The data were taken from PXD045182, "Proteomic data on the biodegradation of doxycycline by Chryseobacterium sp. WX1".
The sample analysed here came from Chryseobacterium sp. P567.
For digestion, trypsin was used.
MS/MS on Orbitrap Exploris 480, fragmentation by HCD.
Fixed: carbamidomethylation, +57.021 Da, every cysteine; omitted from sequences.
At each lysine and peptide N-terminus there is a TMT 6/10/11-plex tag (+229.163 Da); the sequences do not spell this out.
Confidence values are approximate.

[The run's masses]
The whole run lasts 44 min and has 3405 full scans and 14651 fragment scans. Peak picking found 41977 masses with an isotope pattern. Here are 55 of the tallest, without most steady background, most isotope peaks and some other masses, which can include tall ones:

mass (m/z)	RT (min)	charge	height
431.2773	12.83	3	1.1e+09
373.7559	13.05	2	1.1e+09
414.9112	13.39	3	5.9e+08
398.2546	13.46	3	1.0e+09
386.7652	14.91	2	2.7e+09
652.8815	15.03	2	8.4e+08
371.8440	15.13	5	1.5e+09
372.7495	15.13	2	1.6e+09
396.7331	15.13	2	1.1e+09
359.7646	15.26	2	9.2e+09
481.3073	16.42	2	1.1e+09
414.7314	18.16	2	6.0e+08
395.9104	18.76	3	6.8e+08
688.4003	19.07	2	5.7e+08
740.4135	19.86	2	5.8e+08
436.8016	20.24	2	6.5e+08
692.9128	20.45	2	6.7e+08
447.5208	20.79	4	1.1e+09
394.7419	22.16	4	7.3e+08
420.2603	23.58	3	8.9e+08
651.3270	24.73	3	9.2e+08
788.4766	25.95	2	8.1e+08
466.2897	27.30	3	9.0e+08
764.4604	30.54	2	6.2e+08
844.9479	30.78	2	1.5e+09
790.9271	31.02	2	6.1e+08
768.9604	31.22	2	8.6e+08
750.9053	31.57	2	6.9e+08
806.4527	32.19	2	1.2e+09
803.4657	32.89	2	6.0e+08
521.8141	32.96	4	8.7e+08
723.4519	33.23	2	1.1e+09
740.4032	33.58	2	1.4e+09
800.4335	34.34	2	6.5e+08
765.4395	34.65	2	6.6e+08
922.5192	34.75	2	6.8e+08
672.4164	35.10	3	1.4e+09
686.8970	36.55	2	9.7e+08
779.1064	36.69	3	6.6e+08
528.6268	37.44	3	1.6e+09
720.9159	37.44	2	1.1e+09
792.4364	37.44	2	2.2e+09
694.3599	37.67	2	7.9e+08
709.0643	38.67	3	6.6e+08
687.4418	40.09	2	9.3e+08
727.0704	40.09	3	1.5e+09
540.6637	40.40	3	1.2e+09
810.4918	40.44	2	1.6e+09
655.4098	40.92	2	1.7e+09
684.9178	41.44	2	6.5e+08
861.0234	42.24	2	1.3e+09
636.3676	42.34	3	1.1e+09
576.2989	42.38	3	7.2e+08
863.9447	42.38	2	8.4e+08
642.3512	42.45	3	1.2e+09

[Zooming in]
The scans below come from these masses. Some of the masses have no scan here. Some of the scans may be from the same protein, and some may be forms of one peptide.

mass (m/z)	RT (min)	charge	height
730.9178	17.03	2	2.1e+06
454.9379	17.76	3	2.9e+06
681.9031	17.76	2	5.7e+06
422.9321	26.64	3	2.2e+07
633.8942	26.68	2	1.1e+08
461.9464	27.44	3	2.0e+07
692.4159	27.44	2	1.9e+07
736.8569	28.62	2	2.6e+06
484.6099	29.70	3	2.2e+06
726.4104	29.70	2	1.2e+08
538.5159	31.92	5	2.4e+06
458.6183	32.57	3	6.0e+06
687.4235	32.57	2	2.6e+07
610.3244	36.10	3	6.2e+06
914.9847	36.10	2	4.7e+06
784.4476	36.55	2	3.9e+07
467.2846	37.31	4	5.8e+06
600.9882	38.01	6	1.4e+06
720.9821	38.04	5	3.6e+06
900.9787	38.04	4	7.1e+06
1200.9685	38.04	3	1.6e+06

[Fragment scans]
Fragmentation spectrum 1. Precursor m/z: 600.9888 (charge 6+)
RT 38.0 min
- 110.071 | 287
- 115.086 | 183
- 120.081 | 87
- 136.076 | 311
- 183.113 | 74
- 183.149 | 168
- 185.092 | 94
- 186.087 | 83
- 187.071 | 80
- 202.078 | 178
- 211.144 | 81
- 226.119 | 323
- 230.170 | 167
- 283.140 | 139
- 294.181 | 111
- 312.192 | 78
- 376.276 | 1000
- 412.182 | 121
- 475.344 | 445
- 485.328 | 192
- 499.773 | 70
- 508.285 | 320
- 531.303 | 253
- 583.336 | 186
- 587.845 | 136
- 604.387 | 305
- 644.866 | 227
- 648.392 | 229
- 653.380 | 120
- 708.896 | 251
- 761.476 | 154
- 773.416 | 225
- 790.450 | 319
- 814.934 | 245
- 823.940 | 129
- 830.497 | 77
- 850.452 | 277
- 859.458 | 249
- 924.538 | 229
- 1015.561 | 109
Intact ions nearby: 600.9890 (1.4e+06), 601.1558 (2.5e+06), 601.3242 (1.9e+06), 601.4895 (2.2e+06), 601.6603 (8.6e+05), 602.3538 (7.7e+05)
Fragment ions: 376.276 = y1 +K; 475.344 = y2 +V; 604.387 = y3 +E; 790.450 = y5 +GE; 1015.561 = y7 +PQ; 508.285 = y7++; 485.328 = b3 +IAA; 648.392 = b4 +Y; 761.476 = b5 +I; 924.538 = b6 +Y; 531.303 = b7++ +H; 587.845 = b8++ +I; 644.866 = b9++ +N; 708.896 = b10++ +Q; 773.416 = b11++ +E; 823.940 = b12++ +T; 859.458 = b13++ +A; 294.181 = y3-NH3++; 499.773 = y7-NH3++; 814.934 = b12-H2O++; 850.452 = b13-H2O++; 183.149 = internal PI-CO; 186.087 = internal QG; 187.071 = internal GE; 211.144 = internal PI; 226.119 = internal PQ; 283.140 = internal PQG; 312.192 = internal PIT; 412.182 = internal PQGE; 110.071 = imm. H; 136.076 = imm. Y; 230.170 = tag ion
Assignment: IAAYIYHINQETAPITTAQGGAAPQGEEVK at M+1
ID confidence: 85%
Other possibilities: something unlisted - 15%

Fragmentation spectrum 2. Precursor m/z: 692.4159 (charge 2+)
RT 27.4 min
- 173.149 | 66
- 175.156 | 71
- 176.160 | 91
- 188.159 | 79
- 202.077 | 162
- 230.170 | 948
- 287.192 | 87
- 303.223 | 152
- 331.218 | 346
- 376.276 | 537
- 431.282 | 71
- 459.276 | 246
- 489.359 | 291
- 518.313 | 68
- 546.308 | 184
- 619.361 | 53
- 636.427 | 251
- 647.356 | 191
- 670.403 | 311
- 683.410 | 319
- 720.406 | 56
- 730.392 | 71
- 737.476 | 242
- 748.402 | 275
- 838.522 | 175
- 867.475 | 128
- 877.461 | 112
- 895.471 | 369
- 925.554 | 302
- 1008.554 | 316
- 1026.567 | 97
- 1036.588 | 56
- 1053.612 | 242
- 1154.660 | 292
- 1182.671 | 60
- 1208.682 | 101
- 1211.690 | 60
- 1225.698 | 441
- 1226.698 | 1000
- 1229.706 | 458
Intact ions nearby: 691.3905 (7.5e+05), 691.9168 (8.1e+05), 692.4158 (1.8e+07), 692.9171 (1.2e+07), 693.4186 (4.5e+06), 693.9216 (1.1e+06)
Fragment ions: 376.276 = y1 +K; 489.359 = y2 +L; 636.427 = y3 +F; 737.476 = y4 +T; 838.522 = y5 +T; 925.554 = y6 +S; 1053.612 = y7 +Q; 331.218 = b1 +T; 459.276 = b2 +Q; 546.308 = b3 +S; 647.356 = b4 +T; 748.402 = b5 +T; 895.471 = b6 +F; 1008.554 = b7 +L; 1036.588 = y7-NH3; 730.392 = b5-H2O; 877.461 = b6-H2O; 303.223 = a1; 431.282 = a2; 518.313 = a3; 619.361 = a4; 720.406 = a5; 867.475 = a6; 683.410 = parent-H2O++; 230.170 = tag ion
Assignment: TQSTTFLK
ID confidence: 99%
Source protein: S9 family peptidase (EU348_13910, A0A411DPE0, Chryseobacterium indologenes)

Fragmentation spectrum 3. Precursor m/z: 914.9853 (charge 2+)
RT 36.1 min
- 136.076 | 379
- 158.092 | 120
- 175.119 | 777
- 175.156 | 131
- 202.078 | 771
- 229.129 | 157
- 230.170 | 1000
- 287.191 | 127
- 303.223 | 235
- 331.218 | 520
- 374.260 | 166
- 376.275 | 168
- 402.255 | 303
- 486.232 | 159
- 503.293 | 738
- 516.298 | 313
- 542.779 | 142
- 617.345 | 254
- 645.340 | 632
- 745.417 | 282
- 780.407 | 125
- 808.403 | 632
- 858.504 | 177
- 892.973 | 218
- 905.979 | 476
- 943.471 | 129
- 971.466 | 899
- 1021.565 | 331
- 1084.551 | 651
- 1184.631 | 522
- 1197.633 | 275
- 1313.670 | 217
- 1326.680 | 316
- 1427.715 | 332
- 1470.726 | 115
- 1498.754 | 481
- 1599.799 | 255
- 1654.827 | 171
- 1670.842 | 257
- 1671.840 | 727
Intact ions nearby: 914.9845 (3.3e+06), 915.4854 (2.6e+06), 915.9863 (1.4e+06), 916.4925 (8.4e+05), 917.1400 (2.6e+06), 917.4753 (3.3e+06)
Fragment ions: 175.119 = y1 +R; 503.293 = y5; 745.417 = y7 +LE; 858.504 = y8 +I; 1021.565 = y9 +Y; 1184.631 = y10 +Y; 1313.670 = y11 +E; 1427.715 = y12 +N; 1498.754 = y13 +A; 331.218 = b1 +T; 402.255 = b2 +A; 516.298 = b3 +N; 645.340 = b4 +E; 808.403 = b5 +Y; 971.466 = b6 +Y; 1084.551 = b7 +I; 1197.633 = b8 +L; 1326.680 = b9 +E; 1470.726 = b11 +SG; 158.092 = y1-NH3; 229.129 = y2-NH3; 303.223 = a1; 374.260 = a2; 617.345 = a4; 780.407 = a5; 943.471 = a6; 905.979 = parent-H2O++; 136.076 = imm. Y; 230.170 = tag ion
Assignment: TANEYYILESGLAR
ID confidence: 99%
Source protein: Crp/Fnr family transcriptional regulator (EU348_09740, A0A411DM57, Chryseobacterium indologenes)

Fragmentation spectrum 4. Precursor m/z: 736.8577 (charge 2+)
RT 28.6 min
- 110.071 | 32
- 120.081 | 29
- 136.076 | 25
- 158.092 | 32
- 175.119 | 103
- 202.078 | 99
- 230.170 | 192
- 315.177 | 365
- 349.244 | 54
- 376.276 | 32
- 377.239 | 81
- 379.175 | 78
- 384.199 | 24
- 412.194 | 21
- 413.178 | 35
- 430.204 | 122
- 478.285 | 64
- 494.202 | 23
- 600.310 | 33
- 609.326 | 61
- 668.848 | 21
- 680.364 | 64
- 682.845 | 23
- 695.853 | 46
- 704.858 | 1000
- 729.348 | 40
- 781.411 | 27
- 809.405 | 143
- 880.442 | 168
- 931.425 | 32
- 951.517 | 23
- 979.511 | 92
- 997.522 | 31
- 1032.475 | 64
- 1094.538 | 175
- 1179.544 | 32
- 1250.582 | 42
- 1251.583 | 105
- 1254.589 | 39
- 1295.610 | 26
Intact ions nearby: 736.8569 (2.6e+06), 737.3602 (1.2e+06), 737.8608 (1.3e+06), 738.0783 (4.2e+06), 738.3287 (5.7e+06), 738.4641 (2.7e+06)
Fragment ions: 175.119 = y1 +R; 379.175 = y3 +GM[+15.9949]; 494.202 = y4 +N[+0.9840]; 377.239 = b1 +F; 478.285 = b2 +T; 609.326 = b3 +M; 680.364 = b4 +A; 809.405 = b5 +E; 880.442 = b6 +A; 979.511 = b7 +V; 1094.538 = b8 +N[+0.9840]; 158.092 = y1-NH3; 315.177 = y3-CH4SO; 430.204 = y4-CH4SO; 600.310 = y6-CH4SO; 729.348 = y7-CH4SO; 931.425 = y9-CH4SO; 1032.475 = y10-CH4SO; 349.244 = a1; 781.411 = a5; 951.517 = a7; 704.858 = parent-CH4SO++; 120.081 = imm. F; 230.170 = tag ion
Assignment: FTMAEAVN[+0.9840]GM[+15.9949]R
ID confidence: 99%
Source protein: S9 family peptidase (EU348_13910, A0A411DPE0, Chryseobacterium indologenes)

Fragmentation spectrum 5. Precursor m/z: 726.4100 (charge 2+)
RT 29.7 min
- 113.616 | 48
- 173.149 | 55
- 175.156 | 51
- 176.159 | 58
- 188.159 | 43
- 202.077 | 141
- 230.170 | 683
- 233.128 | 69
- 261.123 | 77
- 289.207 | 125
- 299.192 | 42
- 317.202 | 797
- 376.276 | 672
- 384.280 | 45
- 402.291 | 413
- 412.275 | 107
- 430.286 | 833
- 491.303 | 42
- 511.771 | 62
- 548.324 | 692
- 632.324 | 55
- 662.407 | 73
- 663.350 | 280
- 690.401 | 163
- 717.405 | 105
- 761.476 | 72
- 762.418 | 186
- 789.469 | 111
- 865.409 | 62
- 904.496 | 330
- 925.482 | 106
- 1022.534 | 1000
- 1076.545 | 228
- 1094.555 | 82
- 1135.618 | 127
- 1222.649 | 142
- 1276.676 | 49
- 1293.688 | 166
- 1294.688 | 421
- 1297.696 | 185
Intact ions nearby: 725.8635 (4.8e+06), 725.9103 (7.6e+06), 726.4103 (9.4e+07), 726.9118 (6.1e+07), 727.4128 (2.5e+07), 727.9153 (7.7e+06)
Fragment ions: 376.276 = y1 +K; 491.303 = y2 +D; 548.324 = y3 +G; 663.350 = y4 +D; 762.418 = y5 +V; 925.482 = y6 +Y; 1022.534 = y7 +P; 511.771 = y7++; 1135.618 = y8 +L; 317.202 = b1 +S; 430.286 = b2 +L; 690.401 = b4 +PY; 789.469 = b5 +V; 904.496 = b6 +D; 1076.545 = b8 +GD; 412.275 = b2-H2O; 289.207 = a1; 402.291 = a2; 662.407 = a4; 761.476 = a5; 717.405 = parent-H2O++; 233.128 = internal PY-CO; 261.123 = internal PY; 230.170 = tag ion
Assignment: SLPYVDGDK
ID confidence: 99%
Source protein: S9 family peptidase (EU348_13910, A0A411DPE0, Chryseobacterium indologenes)

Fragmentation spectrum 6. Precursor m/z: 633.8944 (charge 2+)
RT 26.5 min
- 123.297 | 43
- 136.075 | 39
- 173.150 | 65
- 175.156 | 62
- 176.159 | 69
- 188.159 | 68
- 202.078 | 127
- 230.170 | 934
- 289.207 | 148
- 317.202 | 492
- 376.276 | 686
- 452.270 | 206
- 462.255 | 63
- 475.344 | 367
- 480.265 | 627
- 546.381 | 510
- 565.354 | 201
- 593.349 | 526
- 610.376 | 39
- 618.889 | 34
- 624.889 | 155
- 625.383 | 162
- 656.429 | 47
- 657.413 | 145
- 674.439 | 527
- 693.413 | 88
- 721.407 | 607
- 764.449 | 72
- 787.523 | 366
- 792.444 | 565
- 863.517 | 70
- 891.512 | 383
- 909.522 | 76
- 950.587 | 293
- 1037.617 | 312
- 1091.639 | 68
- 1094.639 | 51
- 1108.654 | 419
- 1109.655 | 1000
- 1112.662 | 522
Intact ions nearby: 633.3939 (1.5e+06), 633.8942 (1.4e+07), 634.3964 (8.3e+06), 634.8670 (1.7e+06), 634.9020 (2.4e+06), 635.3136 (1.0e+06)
Fragment ions: 376.276 = y1 +K; 475.344 = y2 +V; 546.381 = y3 +A; 674.439 = y4 +Q; 787.523 = y5 +I; 950.587 = y6 +Y; 317.202 = b1 +S; 480.265 = b2 +Y; 593.349 = b3 +I; 721.407 = b4 +Q; 792.444 = b5 +A; 891.512 = b6 +V; 656.429 = y4-H2O; 657.413 = y4-NH3; 462.255 = b2-H2O; 289.207 = a1; 452.270 = a2; 565.354 = a3; 693.413 = a4; 764.449 = a5; 863.517 = a6; 624.889 = parent-H2O++; 625.383 = parent-NH3++; 136.075 = imm. Y; 230.170 = tag ion
Assignment: SYIQAVK
ID confidence: 99%
Source protein: S9 family peptidase (EU348_13910, A0A411DPE0, Chryseobacterium indologenes)

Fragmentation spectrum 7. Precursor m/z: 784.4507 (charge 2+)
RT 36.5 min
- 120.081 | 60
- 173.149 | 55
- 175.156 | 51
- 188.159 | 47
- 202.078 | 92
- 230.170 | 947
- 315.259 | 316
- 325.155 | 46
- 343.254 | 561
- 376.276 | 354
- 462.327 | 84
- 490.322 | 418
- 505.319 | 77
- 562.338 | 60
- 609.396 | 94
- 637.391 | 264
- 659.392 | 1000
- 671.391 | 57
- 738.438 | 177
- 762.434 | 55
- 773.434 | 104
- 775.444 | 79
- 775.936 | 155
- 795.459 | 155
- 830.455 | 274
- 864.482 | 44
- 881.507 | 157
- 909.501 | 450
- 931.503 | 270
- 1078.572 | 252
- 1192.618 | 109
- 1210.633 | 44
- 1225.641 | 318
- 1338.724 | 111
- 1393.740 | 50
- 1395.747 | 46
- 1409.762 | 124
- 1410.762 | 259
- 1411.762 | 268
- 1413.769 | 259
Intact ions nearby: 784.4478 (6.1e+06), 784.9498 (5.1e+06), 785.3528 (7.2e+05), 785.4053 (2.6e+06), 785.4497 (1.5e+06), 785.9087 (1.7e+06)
Fragment ions: 376.276 = y1 +K; 505.319 = y2 +E; 562.338 = y3 +G; 659.392 = y4 +P; 773.434 = y5 +N; 830.455 = y6 +G; 931.503 = y7 +T; 1078.572 = y8 +F; 1225.641 = y9 +F; 343.254 = b1 +L; 490.322 = b2 +F; 637.391 = b3 +F; 738.438 = b4 +T; 795.459 = b5 +G; 909.501 = b6 +N; 1192.618 = b9 +PGE; 315.259 = a1; 462.327 = a2; 609.396 = a3; 881.507 = a6; 775.444 = parent-H2O++; 775.936 = parent-NH3++; 120.081 = imm. F; 230.170 = tag ion
Assignment: LFFTGNPGEK
ID confidence: 99%
Source protein: DUF916 domain-containing protein (EU348_00705, A0A411DTW3, Chryseobacterium indologenes)

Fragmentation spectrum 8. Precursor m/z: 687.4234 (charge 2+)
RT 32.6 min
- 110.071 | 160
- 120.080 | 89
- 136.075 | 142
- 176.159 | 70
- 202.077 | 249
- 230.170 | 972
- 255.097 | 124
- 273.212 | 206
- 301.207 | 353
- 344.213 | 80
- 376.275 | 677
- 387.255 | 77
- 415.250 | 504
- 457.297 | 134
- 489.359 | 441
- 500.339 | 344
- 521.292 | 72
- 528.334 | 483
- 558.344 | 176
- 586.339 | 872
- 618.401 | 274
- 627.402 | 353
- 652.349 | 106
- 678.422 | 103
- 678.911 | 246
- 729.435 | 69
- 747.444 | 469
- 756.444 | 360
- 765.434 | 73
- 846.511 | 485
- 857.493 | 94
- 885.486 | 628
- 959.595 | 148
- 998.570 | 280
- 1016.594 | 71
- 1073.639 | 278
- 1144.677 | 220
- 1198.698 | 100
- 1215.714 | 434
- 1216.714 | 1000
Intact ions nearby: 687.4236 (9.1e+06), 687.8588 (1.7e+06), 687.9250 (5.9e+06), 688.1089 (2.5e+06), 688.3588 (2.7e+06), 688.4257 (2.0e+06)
Fragment ions: 376.275 = y1 +K; 489.359 = y2 +I; 618.401 = y3 +E; 747.444 = y4 +E; 846.511 = y5 +V; 959.595 = y6 +I; 1073.639 = y7 +N; 301.207 = b1 +A; 415.250 = b2 +N; 528.334 = b3 +I; 627.402 = b4 +V; 756.444 = b5 +E; 885.486 = b6 +E; 998.570 = b7 +I; 729.435 = y4-H2O; 273.212 = a1; 387.255 = a2; 500.339 = a3; 857.493 = a6; 678.422 = parent-H2O++; 678.911 = parent-NH3++; 230.170 = tag ion
Assignment: ANIVEEIK
ID confidence: 99%
Source protein: Polyprenyl synthetase family protein (EU348_10115, A0A411DMC8, Chryseobacterium indologenes)

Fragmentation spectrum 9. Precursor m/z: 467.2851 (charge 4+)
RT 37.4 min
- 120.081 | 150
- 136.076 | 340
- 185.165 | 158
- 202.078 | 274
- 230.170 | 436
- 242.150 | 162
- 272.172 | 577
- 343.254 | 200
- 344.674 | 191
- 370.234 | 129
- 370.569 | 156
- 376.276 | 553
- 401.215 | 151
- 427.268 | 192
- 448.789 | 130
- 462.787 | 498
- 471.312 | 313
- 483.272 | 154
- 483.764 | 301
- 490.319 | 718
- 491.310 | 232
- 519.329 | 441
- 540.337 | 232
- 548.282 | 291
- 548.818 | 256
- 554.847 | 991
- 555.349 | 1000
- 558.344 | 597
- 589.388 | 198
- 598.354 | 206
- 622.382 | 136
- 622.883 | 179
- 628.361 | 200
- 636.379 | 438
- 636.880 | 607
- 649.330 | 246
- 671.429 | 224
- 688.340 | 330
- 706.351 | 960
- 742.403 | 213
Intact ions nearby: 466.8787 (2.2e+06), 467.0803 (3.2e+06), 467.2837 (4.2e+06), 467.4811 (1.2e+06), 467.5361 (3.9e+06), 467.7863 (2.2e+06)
Fragment ions: 376.276 = y1 +K; 628.361 = y3 +HD; 742.403 = y4 +N; 548.818 = y7++ +IQL; 598.354 = y8++ +V; 343.254 = b1 +L; 471.312 = b2 +Q; 558.344 = b3 +S; 671.429 = b4 +I; 483.272 = y6-H2O++; 483.764 = y6-NH3++; 540.337 = b3-H2O; 462.787 = parent-H2O++++; 230.170 = tag ion
Assignment: LQSIVIQLNHDK
ID confidence: 99%
Source protein: TolC family protein (EU348_02265, A0A411DI96, Chryseobacterium indologenes)

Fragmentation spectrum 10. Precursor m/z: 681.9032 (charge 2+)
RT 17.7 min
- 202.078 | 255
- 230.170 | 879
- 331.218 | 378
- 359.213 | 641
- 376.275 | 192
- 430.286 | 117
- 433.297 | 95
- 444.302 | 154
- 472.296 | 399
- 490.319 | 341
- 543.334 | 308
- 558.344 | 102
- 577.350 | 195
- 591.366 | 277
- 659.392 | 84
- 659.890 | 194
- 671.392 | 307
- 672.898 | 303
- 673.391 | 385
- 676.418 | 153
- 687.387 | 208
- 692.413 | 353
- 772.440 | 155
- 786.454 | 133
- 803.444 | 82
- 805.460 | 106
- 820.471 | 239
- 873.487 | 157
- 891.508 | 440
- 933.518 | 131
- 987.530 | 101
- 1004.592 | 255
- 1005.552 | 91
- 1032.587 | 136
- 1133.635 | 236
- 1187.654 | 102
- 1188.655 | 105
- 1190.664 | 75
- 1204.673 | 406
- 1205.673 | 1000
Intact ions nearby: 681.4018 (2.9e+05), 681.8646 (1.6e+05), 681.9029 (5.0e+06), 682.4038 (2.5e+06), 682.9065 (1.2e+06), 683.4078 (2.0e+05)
Fragment ions: 376.275 = y1 +K; 433.297 = y2 +G; 490.319 = y3 +G; 591.366 = y4 +T; 692.413 = y5 +T; 820.471 = y6 +Q; 891.508 = y7 +A; 1004.592 = y8 +I; 359.213 = b1 +E; 472.296 = b2 +I; 543.334 = b3 +A; 671.392 = b4 +Q; 772.440 = b5 +T; 873.487 = b6 +T; 987.530 = b8 +GG; 803.444 = y6-NH3; 331.218 = a1; 444.302 = a2; 672.898 = parent-H2O++; 673.391 = parent-NH3++; 230.170 = tag ion
Assignment: EIAQTTGGK
ID confidence: 99%
Source protein: VWA domain-containing protein (EG352_09245, A0A1Z3W3G8, Chryseobacterium indologenes)

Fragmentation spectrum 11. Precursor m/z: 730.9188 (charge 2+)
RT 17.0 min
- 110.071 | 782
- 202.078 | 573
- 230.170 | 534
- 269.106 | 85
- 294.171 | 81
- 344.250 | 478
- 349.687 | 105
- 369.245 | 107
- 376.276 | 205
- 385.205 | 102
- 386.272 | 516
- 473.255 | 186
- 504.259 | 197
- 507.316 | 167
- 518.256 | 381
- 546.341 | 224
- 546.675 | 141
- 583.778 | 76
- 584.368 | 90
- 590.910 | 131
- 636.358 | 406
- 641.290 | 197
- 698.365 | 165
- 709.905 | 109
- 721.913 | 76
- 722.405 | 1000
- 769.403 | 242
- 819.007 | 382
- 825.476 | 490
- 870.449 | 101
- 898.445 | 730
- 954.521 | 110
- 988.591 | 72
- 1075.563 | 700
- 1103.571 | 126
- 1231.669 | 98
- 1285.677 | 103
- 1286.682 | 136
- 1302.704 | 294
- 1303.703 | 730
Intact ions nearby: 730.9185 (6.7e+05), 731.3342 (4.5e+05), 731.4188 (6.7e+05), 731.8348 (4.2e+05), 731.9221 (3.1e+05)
Fragment ions: 376.276 = y1 +K; 507.316 = y2 +M; 636.358 = y3 +E; 1075.563 = y7; 386.272 = b1 +R; 825.476 = b5; 954.521 = b6 +E; 721.913 = parent-H2O++; 722.405 = parent-NH3++; 230.170 = tag ion
Assignment: RPINDEMK
ID confidence: 95%
Source protein: Polyprenyl synthetase family protein (EU348_10115, A0A411DMC8, Chryseobacterium indologenes)

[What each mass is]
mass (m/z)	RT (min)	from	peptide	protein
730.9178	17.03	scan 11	RPINDEMK	Polyprenyl synthetase family protein (A0A411DMC8)
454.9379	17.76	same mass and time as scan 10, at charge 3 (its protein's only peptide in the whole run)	EIAQTTGGK	VWA domain-containing protein (A0A1Z3W3G8) (rests on one peptide)
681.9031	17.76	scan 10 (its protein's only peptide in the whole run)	EIAQTTGGK	VWA domain-containing protein (A0A1Z3W3G8) (rests on one peptide)
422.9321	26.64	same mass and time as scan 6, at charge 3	SYIQAVK	S9 family peptidase (A0A411DPE0)
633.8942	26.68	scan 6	SYIQAVK	S9 family peptidase (A0A411DPE0)
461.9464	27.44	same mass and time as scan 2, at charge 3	TQSTTFLK	S9 family peptidase (A0A411DPE0)
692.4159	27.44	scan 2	TQSTTFLK	S9 family peptidase (A0A411DPE0)
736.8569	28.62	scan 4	FTMAEAVN[+0.9840]GM[+15.9949]R	S9 family peptidase (A0A411DPE0)
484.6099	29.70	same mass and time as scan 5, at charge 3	SLPYVDGDK	S9 family peptidase (A0A411DPE0)
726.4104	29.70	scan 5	SLPYVDGDK	S9 family peptidase (A0A411DPE0)
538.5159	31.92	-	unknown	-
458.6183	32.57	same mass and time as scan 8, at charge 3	ANIVEEIK	Polyprenyl synthetase family protein (A0A411DMC8)
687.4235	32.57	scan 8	ANIVEEIK	Polyprenyl synthetase family protein (A0A411DMC8)
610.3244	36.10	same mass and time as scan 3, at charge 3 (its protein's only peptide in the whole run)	TANEYYILESGLAR	Crp/Fnr family transcriptional regulator (A0A411DM57) (rests on one peptide)
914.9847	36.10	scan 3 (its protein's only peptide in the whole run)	TANEYYILESGLAR	Crp/Fnr family transcriptional regulator (A0A411DM57) (rests on one peptide)
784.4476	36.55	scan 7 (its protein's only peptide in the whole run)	LFFTGNPGEK	DUF916 domain-containing protein (A0A411DTW3) (rests on one peptide)
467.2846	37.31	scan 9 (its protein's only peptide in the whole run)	LQSIVIQLNHDK	TolC family protein (A0A411DI96) (rests on one peptide)
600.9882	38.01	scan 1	IAAYIYHINQETAPITTAQGGAAPQGEEVK at M+1	-
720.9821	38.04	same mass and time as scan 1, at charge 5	IAAYIYHINQETAPITTAQGGAAPQGEEVK at M+1	-
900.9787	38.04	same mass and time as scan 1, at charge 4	IAAYIYHINQETAPITTAQGGAAPQGEEVK at M+1	-
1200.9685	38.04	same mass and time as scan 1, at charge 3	IAAYIYHINQETAPITTAQGGAAPQGEEVK at M+1	-

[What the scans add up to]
- Scans 2, 4, 5 and 6: 4 peptides of S9 family peptidase (EU348_13910, A0A411DPE0, Chryseobacterium indologenes). These scans cover residues 24-34, 53-59, 248-255 and 566-574 of its 712 residues.
- Scans 8 and 11: 2 peptides of Polyprenyl synthetase family protein (EU348_10115, A0A411DMC8, Chryseobacterium indologenes). These scans cover residues 2-17 of its 325 residues.